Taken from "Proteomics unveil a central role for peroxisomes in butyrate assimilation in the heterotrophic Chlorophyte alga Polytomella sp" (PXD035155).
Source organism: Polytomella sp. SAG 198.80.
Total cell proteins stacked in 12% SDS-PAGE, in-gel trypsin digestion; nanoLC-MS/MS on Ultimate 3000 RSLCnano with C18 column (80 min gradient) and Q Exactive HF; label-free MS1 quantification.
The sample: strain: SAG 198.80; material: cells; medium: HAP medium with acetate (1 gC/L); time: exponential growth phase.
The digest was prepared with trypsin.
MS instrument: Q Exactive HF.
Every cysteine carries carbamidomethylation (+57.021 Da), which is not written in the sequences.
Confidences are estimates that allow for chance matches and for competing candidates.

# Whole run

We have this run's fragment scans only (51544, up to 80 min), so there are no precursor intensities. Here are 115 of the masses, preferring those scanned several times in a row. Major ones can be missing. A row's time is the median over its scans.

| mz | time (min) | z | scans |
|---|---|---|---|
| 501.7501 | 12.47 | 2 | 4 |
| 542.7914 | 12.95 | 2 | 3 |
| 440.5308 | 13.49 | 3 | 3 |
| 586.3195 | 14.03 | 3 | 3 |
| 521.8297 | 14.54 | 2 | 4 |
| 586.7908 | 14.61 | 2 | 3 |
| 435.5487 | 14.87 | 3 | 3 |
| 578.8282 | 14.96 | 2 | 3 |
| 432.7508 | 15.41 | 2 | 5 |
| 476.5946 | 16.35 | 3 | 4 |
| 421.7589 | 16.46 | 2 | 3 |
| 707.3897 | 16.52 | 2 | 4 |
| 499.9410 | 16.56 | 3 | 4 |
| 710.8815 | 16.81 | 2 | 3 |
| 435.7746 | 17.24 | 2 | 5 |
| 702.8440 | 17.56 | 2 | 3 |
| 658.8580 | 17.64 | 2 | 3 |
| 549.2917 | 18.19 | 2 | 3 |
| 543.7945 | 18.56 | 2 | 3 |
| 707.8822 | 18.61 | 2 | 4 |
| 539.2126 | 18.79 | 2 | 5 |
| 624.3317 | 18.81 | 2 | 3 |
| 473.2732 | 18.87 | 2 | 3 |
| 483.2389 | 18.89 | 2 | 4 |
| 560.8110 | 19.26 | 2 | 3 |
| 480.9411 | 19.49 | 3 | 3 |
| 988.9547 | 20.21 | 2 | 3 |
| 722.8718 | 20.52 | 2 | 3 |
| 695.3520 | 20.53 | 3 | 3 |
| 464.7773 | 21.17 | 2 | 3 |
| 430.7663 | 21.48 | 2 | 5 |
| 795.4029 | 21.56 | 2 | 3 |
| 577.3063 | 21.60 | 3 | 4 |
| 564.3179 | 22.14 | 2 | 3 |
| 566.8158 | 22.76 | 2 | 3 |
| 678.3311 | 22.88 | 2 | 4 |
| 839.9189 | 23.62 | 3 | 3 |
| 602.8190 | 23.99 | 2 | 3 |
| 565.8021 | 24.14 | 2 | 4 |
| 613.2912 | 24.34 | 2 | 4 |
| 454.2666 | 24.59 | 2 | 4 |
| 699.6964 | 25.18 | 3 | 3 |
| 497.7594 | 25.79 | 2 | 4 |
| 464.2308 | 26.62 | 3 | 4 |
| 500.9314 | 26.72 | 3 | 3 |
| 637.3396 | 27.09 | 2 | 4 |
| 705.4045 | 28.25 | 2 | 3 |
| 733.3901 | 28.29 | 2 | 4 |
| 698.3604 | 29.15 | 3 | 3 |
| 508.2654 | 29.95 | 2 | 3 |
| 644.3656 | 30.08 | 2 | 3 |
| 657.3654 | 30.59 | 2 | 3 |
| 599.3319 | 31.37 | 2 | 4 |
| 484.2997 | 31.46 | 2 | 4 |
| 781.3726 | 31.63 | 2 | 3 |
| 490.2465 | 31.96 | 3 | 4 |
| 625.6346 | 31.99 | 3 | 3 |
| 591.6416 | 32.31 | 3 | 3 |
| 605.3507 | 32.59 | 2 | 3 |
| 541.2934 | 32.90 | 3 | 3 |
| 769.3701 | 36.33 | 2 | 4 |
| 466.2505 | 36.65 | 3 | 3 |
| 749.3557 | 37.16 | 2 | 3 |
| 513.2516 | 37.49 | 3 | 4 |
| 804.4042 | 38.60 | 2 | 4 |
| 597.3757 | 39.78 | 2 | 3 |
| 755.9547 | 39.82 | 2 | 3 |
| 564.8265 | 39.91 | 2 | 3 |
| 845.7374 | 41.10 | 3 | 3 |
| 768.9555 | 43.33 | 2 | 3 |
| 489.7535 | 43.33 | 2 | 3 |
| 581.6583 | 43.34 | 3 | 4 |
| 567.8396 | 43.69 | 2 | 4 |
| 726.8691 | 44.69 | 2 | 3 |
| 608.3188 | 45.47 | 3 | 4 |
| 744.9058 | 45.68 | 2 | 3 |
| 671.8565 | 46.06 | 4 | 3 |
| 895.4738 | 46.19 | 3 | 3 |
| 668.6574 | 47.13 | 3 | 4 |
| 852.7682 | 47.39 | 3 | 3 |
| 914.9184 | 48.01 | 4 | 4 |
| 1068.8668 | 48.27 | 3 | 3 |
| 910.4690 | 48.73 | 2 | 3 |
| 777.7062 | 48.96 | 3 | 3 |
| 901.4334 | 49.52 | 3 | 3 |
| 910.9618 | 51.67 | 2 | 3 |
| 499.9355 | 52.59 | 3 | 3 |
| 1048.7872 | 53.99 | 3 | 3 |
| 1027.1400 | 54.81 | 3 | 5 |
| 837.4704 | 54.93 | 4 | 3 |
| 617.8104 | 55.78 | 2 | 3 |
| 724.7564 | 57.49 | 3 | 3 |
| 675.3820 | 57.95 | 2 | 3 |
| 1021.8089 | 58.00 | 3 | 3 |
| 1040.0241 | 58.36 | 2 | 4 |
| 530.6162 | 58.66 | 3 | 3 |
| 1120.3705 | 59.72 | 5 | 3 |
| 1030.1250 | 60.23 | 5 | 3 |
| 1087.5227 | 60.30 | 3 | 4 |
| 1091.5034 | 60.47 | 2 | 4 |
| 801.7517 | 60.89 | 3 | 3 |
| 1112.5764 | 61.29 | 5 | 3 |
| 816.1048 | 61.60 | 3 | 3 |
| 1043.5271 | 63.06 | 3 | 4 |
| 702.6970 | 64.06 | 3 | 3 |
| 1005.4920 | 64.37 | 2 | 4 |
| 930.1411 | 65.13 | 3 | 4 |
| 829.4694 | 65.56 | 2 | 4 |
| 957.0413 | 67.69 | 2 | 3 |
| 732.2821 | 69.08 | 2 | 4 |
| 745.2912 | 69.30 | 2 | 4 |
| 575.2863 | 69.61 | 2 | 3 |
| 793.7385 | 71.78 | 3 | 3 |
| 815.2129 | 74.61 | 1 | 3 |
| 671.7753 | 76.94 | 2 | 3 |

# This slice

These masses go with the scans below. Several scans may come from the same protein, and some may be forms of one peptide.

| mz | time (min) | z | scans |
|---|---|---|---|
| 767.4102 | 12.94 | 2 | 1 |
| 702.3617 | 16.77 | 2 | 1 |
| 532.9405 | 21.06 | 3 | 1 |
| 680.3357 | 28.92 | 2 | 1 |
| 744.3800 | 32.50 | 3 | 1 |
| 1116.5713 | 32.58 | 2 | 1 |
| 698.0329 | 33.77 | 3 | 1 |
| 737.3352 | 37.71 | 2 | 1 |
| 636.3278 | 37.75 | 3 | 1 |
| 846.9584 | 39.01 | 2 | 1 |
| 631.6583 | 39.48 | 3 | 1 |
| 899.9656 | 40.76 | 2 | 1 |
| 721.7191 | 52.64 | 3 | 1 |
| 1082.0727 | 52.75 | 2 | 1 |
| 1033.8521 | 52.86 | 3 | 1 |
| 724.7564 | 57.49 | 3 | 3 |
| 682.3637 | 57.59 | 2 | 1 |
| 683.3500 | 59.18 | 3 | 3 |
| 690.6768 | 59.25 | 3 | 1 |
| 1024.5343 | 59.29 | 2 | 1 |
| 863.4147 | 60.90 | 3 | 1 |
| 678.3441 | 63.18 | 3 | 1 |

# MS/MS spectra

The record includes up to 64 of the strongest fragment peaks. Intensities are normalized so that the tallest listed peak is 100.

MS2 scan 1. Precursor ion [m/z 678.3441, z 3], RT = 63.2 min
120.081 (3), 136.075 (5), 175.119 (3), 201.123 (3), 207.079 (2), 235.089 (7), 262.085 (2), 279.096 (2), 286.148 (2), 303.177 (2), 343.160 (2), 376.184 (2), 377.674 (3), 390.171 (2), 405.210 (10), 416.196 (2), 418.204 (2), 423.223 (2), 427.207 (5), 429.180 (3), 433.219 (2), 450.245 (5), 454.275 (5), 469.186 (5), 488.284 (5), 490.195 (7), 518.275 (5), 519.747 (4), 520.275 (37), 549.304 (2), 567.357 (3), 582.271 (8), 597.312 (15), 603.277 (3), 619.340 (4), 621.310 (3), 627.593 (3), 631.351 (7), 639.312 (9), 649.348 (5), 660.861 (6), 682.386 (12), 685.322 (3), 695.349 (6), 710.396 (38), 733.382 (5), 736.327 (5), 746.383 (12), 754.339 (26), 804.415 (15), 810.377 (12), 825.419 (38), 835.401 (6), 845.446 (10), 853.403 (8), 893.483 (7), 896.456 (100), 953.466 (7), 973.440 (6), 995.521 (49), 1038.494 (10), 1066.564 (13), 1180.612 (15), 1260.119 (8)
Peak identities:
175.119: y1 +R
303.177: y2 +Q
450.245: y3 +F
597.312: y4 +F
710.396: y5 +L
825.419: y6 +D
896.456: y7 +A
995.521: y8 +V
1066.564: y9 +A
1180.612: y10 +N
429.180: b4
639.312: b6 +PL
754.339: b7 +D
853.403: b8 +V
1038.494: b10 +NA
286.148: y2-NH3
433.219: y3-NH3
621.310: b6-H2O
736.327: b7-H2O
835.401: b8-H2O
207.079: a2
376.184: internal-DLF
423.223: internal-PPLD
520.275: internal-PPPLD
619.340: internal-PPPLDV
120.081: imm(F)
Rank 1: M(ox)SPPPLDVNAVADLFFQR
Match confidence: 99%
Source protein: Clathrin heavy chain (PPAR00522_LOCUS12783, A0A7S0V4E8, Polytomella parva)

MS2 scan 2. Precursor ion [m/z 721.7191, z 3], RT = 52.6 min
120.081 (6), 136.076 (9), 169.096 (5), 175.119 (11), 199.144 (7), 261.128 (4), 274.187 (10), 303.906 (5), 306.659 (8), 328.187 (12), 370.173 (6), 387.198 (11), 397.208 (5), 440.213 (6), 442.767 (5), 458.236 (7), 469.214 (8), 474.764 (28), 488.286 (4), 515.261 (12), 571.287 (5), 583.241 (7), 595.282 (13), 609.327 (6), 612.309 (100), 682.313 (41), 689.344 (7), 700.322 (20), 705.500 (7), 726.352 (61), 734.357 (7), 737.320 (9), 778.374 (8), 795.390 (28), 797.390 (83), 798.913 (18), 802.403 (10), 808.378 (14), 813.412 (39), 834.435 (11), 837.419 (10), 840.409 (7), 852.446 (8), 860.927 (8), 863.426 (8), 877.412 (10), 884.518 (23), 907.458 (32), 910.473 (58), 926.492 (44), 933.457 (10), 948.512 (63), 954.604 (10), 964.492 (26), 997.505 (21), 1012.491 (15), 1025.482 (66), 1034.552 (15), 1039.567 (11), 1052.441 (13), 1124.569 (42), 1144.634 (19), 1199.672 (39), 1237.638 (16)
Peak identities:
175.119: y1 +R
387.198: y3 +PD
458.236: y4 +A
515.261: y5 +G
612.309: y6 +P
306.659: y6(2+)
726.352: y7 +N
797.390: y8 +A
910.473: y9 +L
1124.569: y11 +VD
1237.638: y12 +I
700.322: b7
813.412: b8 +L
926.492: b9 +I
1039.567: b10 +I
370.173: y3-NH3
595.282: y6-NH3
583.241: b6-H2O
682.313: b7-H2O
795.390: b8-H2O
169.096: internal-AP
328.187: internal-IVD
Rank 1: ETGAQNVLIIVDLANPGAPDR
Match confidence: 99%
Source protein: Clathrin heavy chain (PPAR00522_LOCUS12783, A0A7S0V4E8, Polytomella parva)

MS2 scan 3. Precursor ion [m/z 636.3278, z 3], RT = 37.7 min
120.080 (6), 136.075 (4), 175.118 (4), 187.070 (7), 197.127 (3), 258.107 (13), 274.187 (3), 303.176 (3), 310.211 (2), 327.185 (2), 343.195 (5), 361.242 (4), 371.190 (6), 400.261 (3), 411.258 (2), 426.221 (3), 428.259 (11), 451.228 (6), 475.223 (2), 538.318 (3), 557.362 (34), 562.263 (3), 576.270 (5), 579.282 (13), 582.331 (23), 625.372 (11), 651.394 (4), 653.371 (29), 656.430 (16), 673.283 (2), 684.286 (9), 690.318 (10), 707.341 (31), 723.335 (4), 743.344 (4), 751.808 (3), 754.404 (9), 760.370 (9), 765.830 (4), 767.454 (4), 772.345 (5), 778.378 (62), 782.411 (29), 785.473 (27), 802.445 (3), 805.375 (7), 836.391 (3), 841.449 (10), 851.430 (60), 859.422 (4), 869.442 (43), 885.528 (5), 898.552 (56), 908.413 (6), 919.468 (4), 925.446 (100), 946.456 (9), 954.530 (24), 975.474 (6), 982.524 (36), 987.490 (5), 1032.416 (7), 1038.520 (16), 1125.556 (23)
Peak identities:
175.118: y1 +R
451.228: y3 +FE
579.282: y4 +Q
707.341: y5 +Q
778.378: y6 +A
925.446: y7 +F
1038.520: y8 +L
1125.556: y9 +S
428.259: b4
582.331: b6 +PG
653.371: b7 +A
327.185: b7(2+)
782.411: b8 +E
869.442: b9 +S
982.524: b10 +L
562.263: y4-NH3
690.318: y5-NH3
760.370: y6-H2O
908.413: y7-NH3
851.430: b9-H2O
426.221: b9-H2O(2+)
400.261: a4
625.372: a7
841.449: a9
954.530: a10
258.107: internal-GAE
475.223: internal-FAQQ
120.080: imm(F)
Rank 1: RASLPGAESLFAQQFER
Match confidence: 99%
Source protein: Clathrin heavy chain (PPAR00522_LOCUS12783, A0A7S0V4E8, Polytomella parva)

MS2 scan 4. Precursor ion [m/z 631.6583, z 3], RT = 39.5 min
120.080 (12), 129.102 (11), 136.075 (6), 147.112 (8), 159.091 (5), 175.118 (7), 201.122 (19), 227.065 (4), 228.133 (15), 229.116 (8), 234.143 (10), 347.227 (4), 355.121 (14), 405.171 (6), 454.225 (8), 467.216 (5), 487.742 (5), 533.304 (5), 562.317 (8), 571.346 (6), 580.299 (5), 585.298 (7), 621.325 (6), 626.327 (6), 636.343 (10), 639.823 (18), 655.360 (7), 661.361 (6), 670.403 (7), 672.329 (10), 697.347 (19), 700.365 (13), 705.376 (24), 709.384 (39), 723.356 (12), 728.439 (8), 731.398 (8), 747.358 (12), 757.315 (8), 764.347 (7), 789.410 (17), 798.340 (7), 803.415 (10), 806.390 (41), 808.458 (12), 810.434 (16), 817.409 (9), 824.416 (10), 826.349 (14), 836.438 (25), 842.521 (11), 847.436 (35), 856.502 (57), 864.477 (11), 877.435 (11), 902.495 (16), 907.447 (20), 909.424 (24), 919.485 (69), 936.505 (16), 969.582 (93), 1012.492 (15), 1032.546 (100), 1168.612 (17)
Peak identities:
147.112: y1 +K
234.143: y2 +S
562.317: y5 +NLT
709.384: y6 +F
808.458: y7 +V
936.505: y8 +Q
129.102: y1-H2O
919.485: y8-NH3
826.349: b8-H2O
120.080: imm(F)
Rank 1: LPDSTNESLQVFNLTSK
Match confidence: 90%
Source protein: Clathrin heavy chain (PPAR00522_LOCUS12783, A0A7S0V4E8, Polytomella parva)

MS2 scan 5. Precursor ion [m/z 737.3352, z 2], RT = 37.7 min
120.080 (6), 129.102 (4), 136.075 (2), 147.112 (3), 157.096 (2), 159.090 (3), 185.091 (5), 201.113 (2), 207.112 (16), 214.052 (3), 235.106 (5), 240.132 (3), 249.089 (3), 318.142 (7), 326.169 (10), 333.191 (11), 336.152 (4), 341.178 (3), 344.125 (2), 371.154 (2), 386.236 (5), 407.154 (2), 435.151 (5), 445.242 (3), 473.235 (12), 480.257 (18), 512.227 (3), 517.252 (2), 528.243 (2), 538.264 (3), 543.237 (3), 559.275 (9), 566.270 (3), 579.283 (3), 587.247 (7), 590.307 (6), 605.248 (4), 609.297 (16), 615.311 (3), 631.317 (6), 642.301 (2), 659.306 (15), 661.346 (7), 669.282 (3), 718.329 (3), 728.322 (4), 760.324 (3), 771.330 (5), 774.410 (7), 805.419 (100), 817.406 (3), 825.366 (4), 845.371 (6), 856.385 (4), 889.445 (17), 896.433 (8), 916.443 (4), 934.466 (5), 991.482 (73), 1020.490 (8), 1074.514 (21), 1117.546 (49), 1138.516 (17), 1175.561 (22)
Peak identities:
147.112: y1 +K
333.191: y2 +W
480.257: y3 +F
609.297: y4 +E
805.419: y6 +PV
934.466: y7 +E
991.482: y8 +G
1138.516: y9 +M(ox)
235.106: b2 +SF
336.152: b3 +T
129.102: y1-H2O
916.443: y7-H2O
1074.514: y9-CH4SO
1175.561: y10-CH4SO
318.142: b3-H2O
207.112: a2
728.322: parent-H2O(2+)
249.089: internal-TM(ox)
326.169: internal-EPV
435.151: internal-TM(ox)GE
473.235: internal-PVEF
120.080: imm(F)
159.090: imm(W)
Rank 1: SFTM(ox)GEPVEFWK
Match confidence: 99%
Source protein: Clathrin heavy chain (PPAR00522_LOCUS12783, A0A7S0V4E8, Polytomella parva)

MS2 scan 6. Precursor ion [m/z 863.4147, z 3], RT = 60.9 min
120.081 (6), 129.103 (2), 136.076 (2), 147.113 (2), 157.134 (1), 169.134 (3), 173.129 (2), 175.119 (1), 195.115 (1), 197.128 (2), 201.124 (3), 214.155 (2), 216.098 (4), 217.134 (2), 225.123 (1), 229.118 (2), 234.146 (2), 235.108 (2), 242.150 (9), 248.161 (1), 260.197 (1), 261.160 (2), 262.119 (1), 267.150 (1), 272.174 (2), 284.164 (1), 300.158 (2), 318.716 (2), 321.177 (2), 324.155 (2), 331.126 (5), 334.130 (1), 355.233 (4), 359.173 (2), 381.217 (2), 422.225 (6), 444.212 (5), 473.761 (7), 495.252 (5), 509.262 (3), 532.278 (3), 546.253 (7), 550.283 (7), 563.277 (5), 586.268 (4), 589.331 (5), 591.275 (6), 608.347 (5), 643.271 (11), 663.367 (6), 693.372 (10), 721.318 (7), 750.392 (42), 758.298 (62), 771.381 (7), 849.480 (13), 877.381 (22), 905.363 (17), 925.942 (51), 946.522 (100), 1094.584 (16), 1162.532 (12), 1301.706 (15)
Peak identities:
147.113: y1 +K
234.146: y2 +S
321.177: y3 +S
422.225: y4 +T
550.283: y5 +Q
663.367: y6 +L
750.392: y7 +S
849.480: y8 +V
946.522: y9 +P
473.761: y9(2+)
925.942: y17(2+)
216.098: b2 +NT
331.126: b3 +D
444.212: b4 +L
591.275: b5 +F
129.103: y1-H2O
532.278: y5-H2O
721.318: b6-NH3
169.134: internal-PV-CO
173.129: internal-SL-CO
195.115: internal-PP
197.128: internal-PV
201.124: internal-SL
214.155: internal-LQ-CO
229.118: internal-DL
242.150: internal-LQ
261.160: internal-LF
324.155: internal-PPE
643.271: internal-PPEFGD
120.081: imm(F)
Rank 1: NTDLFFPPEFGDDFPVSLQTSSK
Match confidence: 99%
Source protein: Clathrin heavy chain (PPAR00522_LOCUS12783, A0A7S0V4E8, Polytomella parva)

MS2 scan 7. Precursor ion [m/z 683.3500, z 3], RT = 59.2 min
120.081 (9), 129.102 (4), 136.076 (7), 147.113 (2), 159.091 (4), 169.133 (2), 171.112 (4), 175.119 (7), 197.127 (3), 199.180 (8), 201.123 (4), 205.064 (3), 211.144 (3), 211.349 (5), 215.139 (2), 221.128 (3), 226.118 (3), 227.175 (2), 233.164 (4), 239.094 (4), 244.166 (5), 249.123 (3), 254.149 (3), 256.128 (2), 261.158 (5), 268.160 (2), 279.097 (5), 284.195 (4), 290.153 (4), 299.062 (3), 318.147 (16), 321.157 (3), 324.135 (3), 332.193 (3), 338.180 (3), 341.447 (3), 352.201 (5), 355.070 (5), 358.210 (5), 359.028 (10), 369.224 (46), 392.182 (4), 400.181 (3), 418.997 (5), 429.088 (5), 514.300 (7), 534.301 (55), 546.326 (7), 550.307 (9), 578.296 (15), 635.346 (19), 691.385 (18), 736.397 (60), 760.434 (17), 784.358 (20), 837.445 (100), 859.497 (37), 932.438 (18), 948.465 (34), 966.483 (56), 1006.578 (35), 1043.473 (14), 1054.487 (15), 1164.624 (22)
Peak identities:
175.119: y1 +R
338.180: y2 +Y
534.301: y4 +PV
635.346: y5 +T
736.397: y6 +T
837.445: y7 +T
966.483: y8 +E
205.064: b2 +M(ox)G
318.147: b3 +L
578.296: b5 +LF
691.385: b6 +I
321.157: y2-NH3
948.465: y8-H2O
254.149: b3-CH4SO
514.300: b5-CH4SO
290.153: a3
550.307: a5
169.133: internal-PV-CO
171.112: internal-GL
197.127: internal-PV
199.180: internal-LL-CO
227.175: internal-LL
233.164: internal-LF-CO
261.158: internal-LF
279.097: internal-YD
284.195: internal-GLL
392.182: internal-IYD
120.081: imm(F)
136.076: imm(Y)
Rank 1: M(ox)GLLFIYDLETTTPVYR
Match confidence: 99%
Source protein: Clathrin heavy chain (PPAR00522_LOCUS12783, A0A7S0V4E8, Polytomella parva)

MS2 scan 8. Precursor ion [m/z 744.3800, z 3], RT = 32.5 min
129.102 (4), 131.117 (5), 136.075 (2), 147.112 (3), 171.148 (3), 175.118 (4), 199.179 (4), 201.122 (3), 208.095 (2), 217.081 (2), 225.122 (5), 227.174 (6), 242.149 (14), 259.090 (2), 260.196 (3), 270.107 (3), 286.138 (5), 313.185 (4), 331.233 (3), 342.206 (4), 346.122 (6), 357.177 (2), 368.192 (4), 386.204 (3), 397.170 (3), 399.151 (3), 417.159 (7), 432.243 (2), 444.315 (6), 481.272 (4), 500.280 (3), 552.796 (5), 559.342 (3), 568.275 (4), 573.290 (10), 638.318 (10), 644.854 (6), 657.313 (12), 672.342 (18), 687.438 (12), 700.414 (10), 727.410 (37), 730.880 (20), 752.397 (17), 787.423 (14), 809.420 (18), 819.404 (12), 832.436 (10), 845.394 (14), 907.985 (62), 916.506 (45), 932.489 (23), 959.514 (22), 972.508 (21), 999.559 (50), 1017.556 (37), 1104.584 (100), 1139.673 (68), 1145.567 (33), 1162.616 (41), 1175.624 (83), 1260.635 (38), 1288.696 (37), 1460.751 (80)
Peak identities:
147.112: y1 +K
260.196: y2 +L
331.233: y3 +A
444.315: y4 +L
559.342: y5 +D
687.438: y6 +K
916.506: y9 +GGD
1017.556: y10 +T
1104.584: y11 +S
552.796: y11(2+)
1175.624: y12 +A
1288.696: y13 +L
644.854: y13(2+)
1460.751: y15 +GD
730.880: y15(2+)
787.423: y16(2+) +L
242.149: b2 +LQ
313.185: b3 +A
129.102: y1-H2O
500.280: y10-H2O(2+)
225.122: b2-NH3
217.081: internal-SE
259.090: internal-EE
286.138: internal-LGD
346.122: internal-SEE
357.177: internal-GDLA
417.159: internal-ASEE
Rank 1: LQASEELGDLASTGGDKDLALK
Match confidence: 99%
Source protein: Clathrin heavy chain (PPAR00522_LOCUS12783, A0A7S0V4E8, Polytomella parva)

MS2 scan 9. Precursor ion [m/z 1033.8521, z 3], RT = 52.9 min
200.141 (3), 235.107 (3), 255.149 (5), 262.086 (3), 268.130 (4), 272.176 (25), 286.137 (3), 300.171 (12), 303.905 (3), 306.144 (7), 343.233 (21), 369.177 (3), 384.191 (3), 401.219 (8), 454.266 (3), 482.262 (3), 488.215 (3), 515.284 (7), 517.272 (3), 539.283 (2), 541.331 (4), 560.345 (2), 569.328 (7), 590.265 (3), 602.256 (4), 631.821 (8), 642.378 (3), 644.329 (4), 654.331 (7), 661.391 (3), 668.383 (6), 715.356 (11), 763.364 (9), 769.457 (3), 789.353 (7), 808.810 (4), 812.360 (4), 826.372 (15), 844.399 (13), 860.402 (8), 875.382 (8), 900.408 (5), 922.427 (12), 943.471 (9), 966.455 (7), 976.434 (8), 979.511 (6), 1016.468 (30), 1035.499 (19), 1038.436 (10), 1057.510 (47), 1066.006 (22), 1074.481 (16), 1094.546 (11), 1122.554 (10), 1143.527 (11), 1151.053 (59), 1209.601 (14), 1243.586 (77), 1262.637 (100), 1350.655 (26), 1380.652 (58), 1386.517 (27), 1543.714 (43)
Peak identities:
343.233: y3 +PVK
515.284: y5 +GD
644.329: y6 +E
715.356: y7 +A
844.399: y8 +E
943.471: y9 +V
1057.510: y10 +N
1243.586: y11 +W
1380.652: y12 +H
1543.714: y13 +Y
922.427: y16(2+) +NSV
1016.468: y18(2+) +TS
1066.006: y19(2+) +V
1122.554: y20(2+) +L
1151.053: y21(2+) +G
300.171: b2 +WI
401.219: b3 +T
763.364: y13-H2O(2+)
272.176: a2
268.130: internal-TPS-H2O
286.137: internal-TPS
369.177: internal-GDPV
569.328: internal-PSTLGL
Rank 1: WITPSTLGLVTSNSVYHWNVEAEGDPVK
Match confidence: 99%
Source protein: Clathrin heavy chain (PPAR00522_LOCUS12783, A0A7S0V4E8, Polytomella parva)

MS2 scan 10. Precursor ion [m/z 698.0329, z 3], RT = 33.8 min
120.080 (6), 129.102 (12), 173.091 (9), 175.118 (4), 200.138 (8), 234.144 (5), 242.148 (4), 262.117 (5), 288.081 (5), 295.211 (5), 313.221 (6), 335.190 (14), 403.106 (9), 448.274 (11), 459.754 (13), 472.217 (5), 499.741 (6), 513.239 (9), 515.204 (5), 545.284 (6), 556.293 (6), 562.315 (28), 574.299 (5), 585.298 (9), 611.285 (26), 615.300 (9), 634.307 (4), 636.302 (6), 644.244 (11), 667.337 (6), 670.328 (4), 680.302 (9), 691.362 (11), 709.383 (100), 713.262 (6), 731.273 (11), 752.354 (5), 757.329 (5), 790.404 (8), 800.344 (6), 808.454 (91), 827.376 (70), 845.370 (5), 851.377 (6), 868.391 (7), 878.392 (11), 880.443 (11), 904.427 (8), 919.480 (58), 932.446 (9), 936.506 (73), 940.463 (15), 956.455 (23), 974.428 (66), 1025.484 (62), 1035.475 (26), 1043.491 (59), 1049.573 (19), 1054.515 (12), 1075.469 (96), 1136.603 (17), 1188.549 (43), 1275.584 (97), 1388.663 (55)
Relative to scan 4, this peptide measures about 199.12 Da heavier. Recurring here: scan 4's y2, y5, y6, y7 and y8.
Peak identities:
234.144: y2 +SK
335.190: y3 +T
448.274: y4 +L
562.315: y5 +N
709.383: y6 +F
808.454: y7 +V
936.506: y8 +Q
200.138: b2 +AK
313.221: b3 +L
956.455: b9
1043.491: b10 +S
129.102: y1-H2O
545.284: y5-NH3
919.480: y8-NH3
459.754: y8-H2O(2+)
295.211: b3-H2O
1025.484: b10-H2O
513.239: b10-H2O(2+)
634.307: b12-NH3(2+)
242.148: internal-LQ
262.117: internal-FN
515.204: internal-PDSTN
644.244: internal-PDSTNE
120.080: imm(F)
Rank 1: AKLPDSTNESLQVFNLTSK
Match confidence: 99%
Source protein: Clathrin heavy chain (PPAR00522_LOCUS12783, A0A7S0V4E8, Polytomella parva)
Probably co-isolated: AEDDGDVLSLTFESPSHDR (3+), giving y1 175.118, y5 611.285, y8 974.428, y9 1075.469, y10 1188.549, y11 1275.584, y12 1388.663

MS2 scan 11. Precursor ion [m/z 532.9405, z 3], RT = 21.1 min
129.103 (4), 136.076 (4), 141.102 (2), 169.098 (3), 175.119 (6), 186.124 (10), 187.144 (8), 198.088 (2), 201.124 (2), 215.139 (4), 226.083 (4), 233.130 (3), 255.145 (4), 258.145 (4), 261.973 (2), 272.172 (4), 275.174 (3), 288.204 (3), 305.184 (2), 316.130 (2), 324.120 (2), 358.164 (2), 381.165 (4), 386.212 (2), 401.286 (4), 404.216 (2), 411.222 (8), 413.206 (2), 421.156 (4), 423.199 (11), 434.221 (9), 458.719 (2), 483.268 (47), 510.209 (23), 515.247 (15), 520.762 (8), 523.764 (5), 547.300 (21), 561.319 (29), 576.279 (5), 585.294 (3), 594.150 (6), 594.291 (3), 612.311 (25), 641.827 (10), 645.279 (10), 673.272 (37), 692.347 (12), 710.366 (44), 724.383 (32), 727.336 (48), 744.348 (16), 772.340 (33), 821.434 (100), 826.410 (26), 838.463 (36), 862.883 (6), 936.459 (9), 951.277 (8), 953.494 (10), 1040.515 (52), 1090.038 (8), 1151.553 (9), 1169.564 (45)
Peak identities:
175.119: y1 +R
434.221: y3 +CV
547.300: y4 +I
710.366: y5 +Y
838.463: y6 +K
953.494: y7 +D
1040.515: y8 +S
520.762: y8(2+)
1169.564: y9 +E
585.294: y9(2+)
641.827: y10(2+) +L
692.347: y11(2+) +T
821.434: y6-NH3
936.459: y7-NH3
1151.553: y9-H2O
576.279: y9-H2O(2+)
411.222: b4-NH3
186.124: a2
187.144: internal-TL-CO
201.124: internal-VT
215.139: internal-TL
136.076: imm(Y)
Rank 1: NVTLESDKYICVR
Match confidence: 99%
Source protein: Clathrin heavy chain (PPAR00522_LOCUS12783, A0A7S0V4E8, Polytomella parva)
Probably co-isolated: HGWEYVVDEPNPR (3+), giving y2 272.172, b3 381.165, y4 483.268, b4 510.209, y5 612.311, b5 673.272, y6 727.336, b6 772.340, y7 826.410

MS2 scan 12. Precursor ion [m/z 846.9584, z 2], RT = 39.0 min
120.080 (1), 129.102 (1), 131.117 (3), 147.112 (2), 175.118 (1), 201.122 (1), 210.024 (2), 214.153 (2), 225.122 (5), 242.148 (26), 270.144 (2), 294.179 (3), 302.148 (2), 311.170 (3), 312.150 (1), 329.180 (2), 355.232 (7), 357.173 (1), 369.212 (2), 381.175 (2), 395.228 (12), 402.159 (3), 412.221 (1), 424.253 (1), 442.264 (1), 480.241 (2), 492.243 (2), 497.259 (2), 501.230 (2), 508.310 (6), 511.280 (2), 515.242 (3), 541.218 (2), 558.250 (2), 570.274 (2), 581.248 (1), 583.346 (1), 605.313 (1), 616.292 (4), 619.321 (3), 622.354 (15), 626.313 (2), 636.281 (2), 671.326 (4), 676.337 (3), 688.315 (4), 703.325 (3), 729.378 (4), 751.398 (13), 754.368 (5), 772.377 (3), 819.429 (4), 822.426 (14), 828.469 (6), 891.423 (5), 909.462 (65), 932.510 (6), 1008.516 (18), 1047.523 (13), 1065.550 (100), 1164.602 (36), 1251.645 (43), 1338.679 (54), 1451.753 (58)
Peak identities:
147.112: y1 +K
294.179: y2 +F
395.228: y3 +T
508.310: y4 +I
622.354: y5 +N
751.398: y6 +E
822.426: y7 +A
909.462: y8 +S
1008.516: y9 +V
1065.550: y10 +G
1164.602: y11 +V
1251.645: y12 +S
1338.679: y13 +S
1451.753: y14 +L
242.148: b2 +LQ
355.232: b3 +L
442.264: b4 +S
129.102: y1-H2O
225.122: b2-NH3
424.253: b4-H2O
511.280: b5-H2O
214.153: a2
201.122: internal-LS
311.170: internal-QLS-H2O
329.180: internal-QLS
357.173: internal-ENI
402.159: internal-SAEN
120.080: imm(F)
Rank 1: LQLSSVGVSAENITFK
Match confidence: 99%
Source protein: Clathrin heavy chain (PPAR00522_LOCUS12783, A0A7S0V4E8, Polytomella parva)

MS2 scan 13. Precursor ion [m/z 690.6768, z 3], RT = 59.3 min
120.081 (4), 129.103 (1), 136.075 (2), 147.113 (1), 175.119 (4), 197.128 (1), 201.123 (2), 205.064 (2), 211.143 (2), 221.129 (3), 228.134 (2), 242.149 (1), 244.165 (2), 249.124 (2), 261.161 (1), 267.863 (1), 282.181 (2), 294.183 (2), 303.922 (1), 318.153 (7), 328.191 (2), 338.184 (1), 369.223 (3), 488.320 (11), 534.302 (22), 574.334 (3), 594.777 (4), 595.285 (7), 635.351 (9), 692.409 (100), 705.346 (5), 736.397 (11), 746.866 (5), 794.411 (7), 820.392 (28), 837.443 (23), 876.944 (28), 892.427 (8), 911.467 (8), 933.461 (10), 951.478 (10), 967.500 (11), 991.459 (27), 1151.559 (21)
Against scan 7, this peptide measures about 21.98 Da heavier. The peaks in common include that scan's b2, b3, y1, y2, y4, y5, y6 and y7.
Peak identities:
175.119: y1 +R
338.184: y2 +Y
534.302: y4 +PV
635.351: y5 +T
736.397: y6 +T
837.443: y7 +T
746.866: y12(2+)
820.392: y13(2+) +F
876.944: y14(2+) +L
205.064: b2 +M(ox)G
318.153: b3 +L
991.459: b8
197.128: internal-PV
261.161: internal-LF
120.081: imm(F)
136.075: imm(Y)
Rank 1: M(ox)GLLFIYDLETTTPVYR with a sodium ion in place of a proton (+21.982 Da) (unlocalised)
Match confidence: 90%
Source protein: Clathrin heavy chain (PPAR00522_LOCUS12783, A0A7S0V4E8, Polytomella parva)

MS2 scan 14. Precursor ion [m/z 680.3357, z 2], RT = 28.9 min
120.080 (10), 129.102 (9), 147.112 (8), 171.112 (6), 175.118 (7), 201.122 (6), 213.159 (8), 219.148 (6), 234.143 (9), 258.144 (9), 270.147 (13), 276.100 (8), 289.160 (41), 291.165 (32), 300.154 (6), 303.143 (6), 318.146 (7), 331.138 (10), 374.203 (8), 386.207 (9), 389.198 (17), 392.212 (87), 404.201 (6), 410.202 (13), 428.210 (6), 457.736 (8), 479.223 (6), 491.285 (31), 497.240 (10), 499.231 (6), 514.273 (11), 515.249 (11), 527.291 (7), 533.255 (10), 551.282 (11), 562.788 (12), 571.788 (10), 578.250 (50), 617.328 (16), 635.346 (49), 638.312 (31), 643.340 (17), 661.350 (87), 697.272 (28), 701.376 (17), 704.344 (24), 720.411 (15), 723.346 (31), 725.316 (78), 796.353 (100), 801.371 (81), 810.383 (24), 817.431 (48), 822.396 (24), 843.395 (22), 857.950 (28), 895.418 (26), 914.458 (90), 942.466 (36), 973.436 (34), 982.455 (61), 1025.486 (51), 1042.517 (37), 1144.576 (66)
Peak identities:
147.112: y1 +K
551.282: y4 +FEQ
638.312: y5 +S
801.371: y6 +Y
914.458: y7 +L
457.736: y7(2+)
1042.517: y8 +Q
171.112: b2 +GI
318.146: b3 +M(ox)
129.102: y1-H2O
258.144: y2-NH3
386.207: y3-H2O
1025.486: y8-NH3
704.344: b6-H2O
120.080: imm(F)
Rank 1: GIM(ox)QLYSFEQK
Match confidence: 99%
Source protein: Clathrin heavy chain (PPAR00522_LOCUS12783, A0A7S0V4E8, Polytomella parva)

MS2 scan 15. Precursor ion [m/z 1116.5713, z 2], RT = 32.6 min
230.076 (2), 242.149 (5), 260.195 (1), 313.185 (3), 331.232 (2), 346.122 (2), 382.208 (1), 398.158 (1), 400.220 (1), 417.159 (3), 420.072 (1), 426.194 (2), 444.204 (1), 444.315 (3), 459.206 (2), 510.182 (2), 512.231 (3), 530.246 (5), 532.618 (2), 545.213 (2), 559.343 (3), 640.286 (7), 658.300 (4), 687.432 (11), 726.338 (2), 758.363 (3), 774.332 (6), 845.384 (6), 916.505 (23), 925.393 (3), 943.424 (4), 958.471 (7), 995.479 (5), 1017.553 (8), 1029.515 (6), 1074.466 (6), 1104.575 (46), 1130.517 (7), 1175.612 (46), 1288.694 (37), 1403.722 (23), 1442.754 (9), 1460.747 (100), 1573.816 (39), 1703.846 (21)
Peak identities:
260.195: y2 +LK
331.232: y3 +A
444.315: y4 +L
559.343: y5 +D
687.432: y6 +K
916.505: y9 +GGD
1017.553: y10 +T
1104.575: y11 +S
1175.612: y12 +A
1288.694: y13 +L
1403.722: y14 +D
1460.747: y15 +G
1573.816: y16 +L
995.479: y20(2+)
242.149: b2 +LQ
313.185: b3 +A
400.220: b4 +S
658.300: b6 +EE
943.424: b9 +LGD
1442.754: y15-H2O
382.208: b4-H2O
512.231: b5-NH3
640.286: b6-H2O
230.076: internal-GGD
346.122: internal-SEE
417.159: internal-ASEE
459.206: internal-SEEL
Rank 1: LQASEELGDLASTGGDKDLALK isolated at M+1
Match confidence: 99%
Source protein: Clathrin heavy chain (PPAR00522_LOCUS12783, A0A7S0V4E8, Polytomella parva)

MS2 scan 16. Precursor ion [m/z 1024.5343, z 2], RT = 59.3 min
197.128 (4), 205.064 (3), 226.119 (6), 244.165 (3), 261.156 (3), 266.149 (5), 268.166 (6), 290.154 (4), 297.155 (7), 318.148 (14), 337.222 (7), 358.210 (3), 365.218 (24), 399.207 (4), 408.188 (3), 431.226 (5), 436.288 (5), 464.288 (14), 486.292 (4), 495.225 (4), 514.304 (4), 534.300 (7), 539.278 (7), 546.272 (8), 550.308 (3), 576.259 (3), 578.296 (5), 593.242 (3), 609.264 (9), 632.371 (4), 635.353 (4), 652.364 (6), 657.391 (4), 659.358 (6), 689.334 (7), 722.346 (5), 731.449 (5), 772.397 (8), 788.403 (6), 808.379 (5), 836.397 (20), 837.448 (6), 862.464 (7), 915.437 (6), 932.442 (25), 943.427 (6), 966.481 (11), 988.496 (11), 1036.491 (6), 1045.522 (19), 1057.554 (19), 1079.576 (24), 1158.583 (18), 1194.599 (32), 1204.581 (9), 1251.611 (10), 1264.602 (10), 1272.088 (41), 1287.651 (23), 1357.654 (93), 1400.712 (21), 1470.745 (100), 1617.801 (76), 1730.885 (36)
The same neutral mass as scan 7, in a different charge state and at about the same time. Recurring here: scan 7's b2, b3, b5, y4, y5, y7 and y8.
Peak identities:
534.300: y4
635.353: y5 +T
837.448: y7 +TT
966.481: y8 +E
1079.576: y9 +L
1194.599: y10 +D
1357.654: y11 +Y
1470.745: y12 +I
1617.801: y13 +F
1730.885: y14 +L
205.064: b2 +M(ox)G
318.148: b3 +L
431.226: b4 +L
578.296: b5 +F
514.304: b5-CH4SO
290.154: a3
197.128: internal-PV
261.156: internal-LF
Rank 1: M(ox)GLLFIYDLETTTPVYR
Match confidence: 99%
Source protein: Clathrin heavy chain (PPAR00522_LOCUS12783, A0A7S0V4E8, Polytomella parva)
Probably co-isolated: TFTPQALEILCDSVLNPK (2+), giving y2 244.165, y3 358.210, y6 657.391, y8 932.442, y11 1287.651

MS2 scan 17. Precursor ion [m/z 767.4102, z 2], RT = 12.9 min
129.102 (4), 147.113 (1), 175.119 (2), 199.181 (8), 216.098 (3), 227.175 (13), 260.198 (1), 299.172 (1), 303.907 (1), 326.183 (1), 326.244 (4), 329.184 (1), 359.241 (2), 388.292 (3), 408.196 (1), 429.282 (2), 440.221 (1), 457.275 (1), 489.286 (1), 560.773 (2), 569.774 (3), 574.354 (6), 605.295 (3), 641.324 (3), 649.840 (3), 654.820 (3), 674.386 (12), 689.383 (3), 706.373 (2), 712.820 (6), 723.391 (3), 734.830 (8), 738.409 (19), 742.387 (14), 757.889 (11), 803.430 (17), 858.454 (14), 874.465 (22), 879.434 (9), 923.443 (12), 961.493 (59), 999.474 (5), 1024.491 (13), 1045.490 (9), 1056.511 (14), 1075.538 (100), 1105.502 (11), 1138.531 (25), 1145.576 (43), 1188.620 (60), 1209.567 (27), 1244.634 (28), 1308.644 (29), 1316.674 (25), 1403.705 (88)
Peak identities:
175.119: y1 +R
359.241: y3 +LA
674.386: y6 +SVE
803.430: y7 +E
874.465: y8 +A
961.493: y9 +S
1075.538: y10 +N
1188.620: y11 +L
1316.674: y12 +Q
1403.705: y13 +S
457.275: b4
649.840: y12-H2O(2+)
326.183: b3-H2O
641.324: b6-NH3
429.282: a4
757.889: parent-NH3(2+)
216.098: internal-SQ
329.184: internal-SQL
Rank 1: KSQLNSAESVELAR isolated at M+2
Match confidence: 99%
Source protein: Clathrin heavy chain (PPAR00522_LOCUS12783, A0A7S0V4E8, Polytomella parva)

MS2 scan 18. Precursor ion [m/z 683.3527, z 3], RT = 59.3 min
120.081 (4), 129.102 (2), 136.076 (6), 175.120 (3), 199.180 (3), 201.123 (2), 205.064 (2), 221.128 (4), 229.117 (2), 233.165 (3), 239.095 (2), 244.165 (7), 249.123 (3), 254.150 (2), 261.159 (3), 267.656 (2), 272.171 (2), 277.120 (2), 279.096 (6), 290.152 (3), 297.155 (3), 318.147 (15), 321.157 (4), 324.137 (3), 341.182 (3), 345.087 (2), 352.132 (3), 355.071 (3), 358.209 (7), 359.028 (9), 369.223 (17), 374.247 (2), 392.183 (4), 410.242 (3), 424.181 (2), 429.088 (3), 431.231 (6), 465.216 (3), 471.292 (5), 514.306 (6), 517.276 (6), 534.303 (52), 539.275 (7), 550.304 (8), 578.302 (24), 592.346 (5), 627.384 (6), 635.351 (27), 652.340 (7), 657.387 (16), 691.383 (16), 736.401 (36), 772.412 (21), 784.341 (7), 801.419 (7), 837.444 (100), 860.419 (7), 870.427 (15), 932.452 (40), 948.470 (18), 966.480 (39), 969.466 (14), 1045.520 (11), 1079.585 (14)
Same precursor as scan 7 and at about the same time. The peaks in common include that scan's b5, b6, y1, y4, y5, y6, y7 and y8.
Peak identities:
175.120: y1 +R
534.303: y4 +PVY
267.656: y4(2+)
635.351: y5 +T
736.401: y6 +T
837.444: y7 +T
966.480: y8 +E
1079.585: y9 +L
205.064: b2 +M(ox)G
318.147: b3 +L
431.231: b4 +L
578.302: b5 +F
691.383: b6 +I
969.466: b8 +YD
321.157: y2-NH3
517.276: y4-NH3
948.470: y8-H2O
254.150: b3-CH4SO
514.306: b5-CH4SO
627.384: b6-CH4SO
290.152: a3
550.304: a5
201.123: internal-DL-CO
229.117: internal-DL
233.165: internal-LF-CO
261.159: internal-LF
279.096: internal-YD
374.247: internal-LLF
392.183: internal-IYD
120.081: imm(F)
136.076: imm(Y)
Rank 1: M(ox)GLLFIYDLETTTPVYR
Match confidence: 99%
Source protein: Clathrin heavy chain (PPAR00522_LOCUS12783, A0A7S0V4E8, Polytomella parva)

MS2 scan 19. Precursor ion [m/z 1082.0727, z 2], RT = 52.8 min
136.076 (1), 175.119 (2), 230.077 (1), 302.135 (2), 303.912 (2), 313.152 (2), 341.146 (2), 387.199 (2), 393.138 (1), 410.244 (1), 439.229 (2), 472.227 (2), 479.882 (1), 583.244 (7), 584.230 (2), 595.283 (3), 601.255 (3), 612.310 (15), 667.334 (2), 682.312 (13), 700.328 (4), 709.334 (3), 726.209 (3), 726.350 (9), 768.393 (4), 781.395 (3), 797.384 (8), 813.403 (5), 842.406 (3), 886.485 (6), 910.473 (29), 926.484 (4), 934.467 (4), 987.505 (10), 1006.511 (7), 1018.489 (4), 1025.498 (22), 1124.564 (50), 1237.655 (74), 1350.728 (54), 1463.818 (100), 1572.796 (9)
Same neutral mass as scan 2, in a different charge state and at about the same time. Recurring here: scan 2's y1, y3, y6, y7, y8, y9, y11 and y12.
Peak identities:
175.119: y1 +R
387.199: y3 +PD
612.310: y6 +PGA
726.350: y7 +N
797.384: y8 +A
910.473: y9 +L
1025.498: y10 +D
1124.564: y11 +V
1237.655: y12 +I
1350.728: y13 +I
1463.818: y14 +L
601.255: b6
700.328: b7 +V
813.403: b8 +L
926.484: b9 +I
595.283: y6-NH3
709.334: y7-NH3
341.146: b4-H2O
583.244: b6-H2O
584.230: b6-NH3
682.312: b7-H2O
Rank 1: ETGAQNVLIIVDLANPGAPDR
Match confidence: 99%
Source protein: Clathrin heavy chain (PPAR00522_LOCUS12783, A0A7S0V4E8, Polytomella parva)

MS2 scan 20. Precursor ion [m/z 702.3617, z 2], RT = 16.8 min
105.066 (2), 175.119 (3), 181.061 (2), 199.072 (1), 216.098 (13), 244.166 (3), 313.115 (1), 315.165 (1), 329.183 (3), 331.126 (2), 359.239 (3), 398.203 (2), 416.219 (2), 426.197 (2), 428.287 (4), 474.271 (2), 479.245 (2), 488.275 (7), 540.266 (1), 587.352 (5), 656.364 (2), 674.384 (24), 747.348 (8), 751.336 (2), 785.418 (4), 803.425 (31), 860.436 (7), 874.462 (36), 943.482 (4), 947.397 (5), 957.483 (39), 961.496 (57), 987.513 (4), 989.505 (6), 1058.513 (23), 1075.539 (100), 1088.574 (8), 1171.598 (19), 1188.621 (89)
Peak identities:
175.119: y1 +R
359.239: y3 +LA
587.352: y5 +VE
674.384: y6 +S
803.425: y7 +E
874.462: y8 +A
961.496: y9 +S
1075.539: y10 +N
1188.621: y11 +L
216.098: b2 +SQ
329.183: b3 +L
785.418: y7-H2O
943.482: y9-H2O
1058.513: y10-NH3
1171.598: y11-NH3
199.072: b2-NH3
426.197: b4-NH3
315.165: internal-LNS
Rank 1: SQLNSAESVELAR
Match confidence: 99%
Source protein: Clathrin heavy chain (PPAR00522_LOCUS12783, A0A7S0V4E8, Polytomella parva)

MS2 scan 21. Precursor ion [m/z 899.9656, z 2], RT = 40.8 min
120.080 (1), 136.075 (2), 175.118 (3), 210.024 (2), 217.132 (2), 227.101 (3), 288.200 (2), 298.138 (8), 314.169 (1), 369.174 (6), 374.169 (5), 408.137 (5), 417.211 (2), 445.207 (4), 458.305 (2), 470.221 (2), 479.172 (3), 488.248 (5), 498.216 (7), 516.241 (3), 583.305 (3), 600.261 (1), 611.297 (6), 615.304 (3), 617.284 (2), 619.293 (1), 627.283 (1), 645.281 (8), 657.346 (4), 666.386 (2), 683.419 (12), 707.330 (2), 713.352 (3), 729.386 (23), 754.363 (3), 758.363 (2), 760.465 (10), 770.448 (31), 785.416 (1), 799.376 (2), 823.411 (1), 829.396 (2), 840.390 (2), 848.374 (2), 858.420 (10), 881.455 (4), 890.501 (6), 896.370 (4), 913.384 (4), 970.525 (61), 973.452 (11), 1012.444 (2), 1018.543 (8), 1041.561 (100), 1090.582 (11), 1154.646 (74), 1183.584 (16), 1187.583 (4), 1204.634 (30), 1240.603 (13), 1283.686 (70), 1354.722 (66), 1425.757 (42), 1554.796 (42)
Peak identities:
175.118: y1 +R
288.200: y2 +L
458.305: y4 +GI
683.419: y6 +PQ
770.448: y7 +S
970.525: y9 +AE
1041.561: y10 +A
1154.646: y11 +L
1283.686: y12 +E
1354.722: y13 +A
1425.757: y14 +A
1554.796: y15 +E
374.169: b3 +FPE
445.207: b4 +A
516.241: b5 +A
645.281: b6 +E
758.363: b7 +L
829.396: b8 +A
666.386: y6-NH3
217.132: a2
417.211: a4
488.248: a5
617.284: a6
227.101: internal-PE
298.138: internal-PEA
314.169: internal-AEL
369.174: internal-PEAA
498.216: internal-PEAAE
611.297: internal-PEAAEL
120.080: imm(F)
Rank 1: FPEAAELAAESPQGILR
Match confidence: 99%
Source protein: Clathrin heavy chain (PPAR00522_LOCUS12783, A0A7S0V4E8, Polytomella parva)

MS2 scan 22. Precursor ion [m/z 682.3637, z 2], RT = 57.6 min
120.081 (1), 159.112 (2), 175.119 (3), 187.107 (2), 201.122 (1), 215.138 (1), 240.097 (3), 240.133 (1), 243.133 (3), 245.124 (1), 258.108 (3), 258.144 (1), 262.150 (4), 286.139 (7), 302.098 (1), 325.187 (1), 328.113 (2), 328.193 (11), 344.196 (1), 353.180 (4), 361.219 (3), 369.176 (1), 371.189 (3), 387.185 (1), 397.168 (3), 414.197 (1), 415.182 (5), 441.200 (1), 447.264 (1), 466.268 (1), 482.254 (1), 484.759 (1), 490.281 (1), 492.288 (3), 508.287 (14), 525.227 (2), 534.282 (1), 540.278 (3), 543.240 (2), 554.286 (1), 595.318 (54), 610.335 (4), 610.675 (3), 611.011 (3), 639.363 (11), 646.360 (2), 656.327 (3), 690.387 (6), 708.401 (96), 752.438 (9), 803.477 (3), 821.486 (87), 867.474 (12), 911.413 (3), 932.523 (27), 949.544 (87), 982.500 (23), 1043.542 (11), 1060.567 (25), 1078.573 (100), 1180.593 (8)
Peak identities:
175.119: y1 +R
262.150: y2 +S
361.219: y3 +V
508.287: y4 +F
595.318: y5 +S
708.401: y6 +L
821.486: y7 +L
949.544: y8 +Q
286.139: b3 +GDI
415.182: b4 +E
543.240: b5 +Q
656.327: b6 +L
245.124: y2-NH3
344.196: y3-NH3
490.281: y4-H2O
690.387: y6-H2O
803.477: y7-H2O
932.523: y8-NH3
466.268: y8-H2O(2+)
1060.567: y9-H2O
397.168: b4-H2O
525.227: b5-H2O
258.144: a3
387.185: a4
159.112: internal-VS-CO
187.107: internal-VS
201.122: internal-LS
215.138: internal-IE-CO
240.097: internal-EQ-H2O
243.133: internal-IE
258.108: internal-EQ
353.180: internal-IEQ-H2O
371.189: internal-IEQ
120.081: imm(F)
Rank 1: GDIEQLLSFVSR
Match confidence: 99%
Source protein: Clathrin heavy chain (PPAR00522_LOCUS12783, A0A7S0V4E8, Polytomella parva)

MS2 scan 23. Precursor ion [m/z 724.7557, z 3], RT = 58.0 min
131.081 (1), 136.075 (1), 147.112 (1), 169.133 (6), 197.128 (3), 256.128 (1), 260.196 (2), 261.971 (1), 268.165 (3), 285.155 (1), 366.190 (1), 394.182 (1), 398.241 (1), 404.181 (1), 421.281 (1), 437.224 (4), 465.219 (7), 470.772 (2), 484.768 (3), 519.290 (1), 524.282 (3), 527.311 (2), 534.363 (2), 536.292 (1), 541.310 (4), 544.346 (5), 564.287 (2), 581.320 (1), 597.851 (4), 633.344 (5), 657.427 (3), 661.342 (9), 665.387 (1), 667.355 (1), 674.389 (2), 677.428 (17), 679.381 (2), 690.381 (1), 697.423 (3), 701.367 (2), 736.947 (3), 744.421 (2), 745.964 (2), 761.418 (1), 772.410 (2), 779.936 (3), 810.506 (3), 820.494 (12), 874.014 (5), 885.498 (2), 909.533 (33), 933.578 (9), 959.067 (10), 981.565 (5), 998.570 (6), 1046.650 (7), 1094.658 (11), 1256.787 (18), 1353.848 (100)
Peak identities:
147.112: y1 +K
260.196: y2 +I
544.346: y5 +GNL
657.427: y6 +L
820.494: y7 +Y
933.578: y8 +L
1046.650: y9 +L
1256.787: y11 +PI
1353.848: y12 +P
677.428: y12(2+)
874.014: y16(2+)
909.533: y17(2+) +A
959.067: y18(2+) +V
256.128: b3 +SAP
131.081: a2
169.133: internal-PV-CO
197.128: internal-PV
268.165: internal-APV
285.155: internal-LGN
394.182: internal-AGQH
398.241: internal-LGNL
421.281: internal-PPIL
524.282: internal-PVAAGQ
534.363: internal-PPILL
697.423: internal-PPILLY
136.075: imm(Y)
Rank 1: SAPVAAGQHPPILLYLGNLIK
Match confidence: 99%
Source protein: Clathrin heavy chain (PPAR00522_LOCUS12783, A0A7S0V4E8, Polytomella parva)

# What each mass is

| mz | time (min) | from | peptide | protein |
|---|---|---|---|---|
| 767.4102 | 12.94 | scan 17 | KSQLNSAESVELAR isolated at M+2 | Clathrin heavy chain (A0A7S0V4E8) |
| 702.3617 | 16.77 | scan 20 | SQLNSAESVELAR | Clathrin heavy chain (A0A7S0V4E8) |
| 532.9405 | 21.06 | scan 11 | NVTLESDKYICVR | Clathrin heavy chain (A0A7S0V4E8) |
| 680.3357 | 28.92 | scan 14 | GIM(ox)QLYSFEQK | Clathrin heavy chain (A0A7S0V4E8) |
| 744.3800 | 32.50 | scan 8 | LQASEELGDLASTGGDKDLALK | Clathrin heavy chain (A0A7S0V4E8) |
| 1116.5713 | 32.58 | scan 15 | LQASEELGDLASTGGDKDLALK isolated at M+1 | Clathrin heavy chain (A0A7S0V4E8) |
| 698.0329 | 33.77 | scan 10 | AKLPDSTNESLQVFNLTSK | Clathrin heavy chain (A0A7S0V4E8) |
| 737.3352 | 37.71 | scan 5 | SFTM(ox)GEPVEFWK | Clathrin heavy chain (A0A7S0V4E8) |
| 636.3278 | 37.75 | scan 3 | RASLPGAESLFAQQFER | Clathrin heavy chain (A0A7S0V4E8) |
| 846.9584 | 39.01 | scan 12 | LQLSSVGVSAENITFK | Clathrin heavy chain (A0A7S0V4E8) |
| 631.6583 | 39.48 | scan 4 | LPDSTNESLQVFNLTSK | Clathrin heavy chain (A0A7S0V4E8) |
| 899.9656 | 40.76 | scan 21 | FPEAAELAAESPQGILR | Clathrin heavy chain (A0A7S0V4E8) |
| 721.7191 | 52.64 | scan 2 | ETGAQNVLIIVDLANPGAPDR | Clathrin heavy chain (A0A7S0V4E8) |
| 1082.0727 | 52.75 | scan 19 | ETGAQNVLIIVDLANPGAPDR | Clathrin heavy chain (A0A7S0V4E8) |
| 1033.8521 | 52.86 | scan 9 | WITPSTLGLVTSNSVYHWNVEAEGDPVK | Clathrin heavy chain (A0A7S0V4E8) |
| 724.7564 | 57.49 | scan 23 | SAPVAAGQHPPILLYLGNLIK | Clathrin heavy chain (A0A7S0V4E8) |
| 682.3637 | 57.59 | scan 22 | GDIEQLLSFVSR | Clathrin heavy chain (A0A7S0V4E8) |
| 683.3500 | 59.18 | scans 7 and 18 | M(ox)GLLFIYDLETTTPVYR | Clathrin heavy chain (A0A7S0V4E8) |
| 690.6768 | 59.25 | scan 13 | M(ox)GLLFIYDLETTTPVYR + a sodium ion in place of a proton (+21.982 Da) (site open) | Clathrin heavy chain (A0A7S0V4E8) |
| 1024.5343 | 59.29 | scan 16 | M(ox)GLLFIYDLETTTPVYR | Clathrin heavy chain (A0A7S0V4E8) |
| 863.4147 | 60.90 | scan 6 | NTDLFFPPEFGDDFPVSLQTSSK | Clathrin heavy chain (A0A7S0V4E8) |
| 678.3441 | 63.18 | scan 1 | M(ox)SPPPLDVNAVADLFFQR | Clathrin heavy chain (A0A7S0V4E8) |

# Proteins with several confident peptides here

- Scans 1, 2, 3, 4, 5, 6, 7, 8, 9, 10, 11, 12, 13, 14, 15, 16, 17, 18, 19, 20, 21, 22 and 23: 18 peptides of Clathrin heavy chain (PPAR00522_LOCUS12783, A0A7S0V4E8, Polytomella parva). These scans cover residues 12-61, 82-100, 105-144, 187-197, 253-275, 285-301, 359-375, 382-398, 408-442, 462-483, 502-513 and 545-562 of its 1679 residues.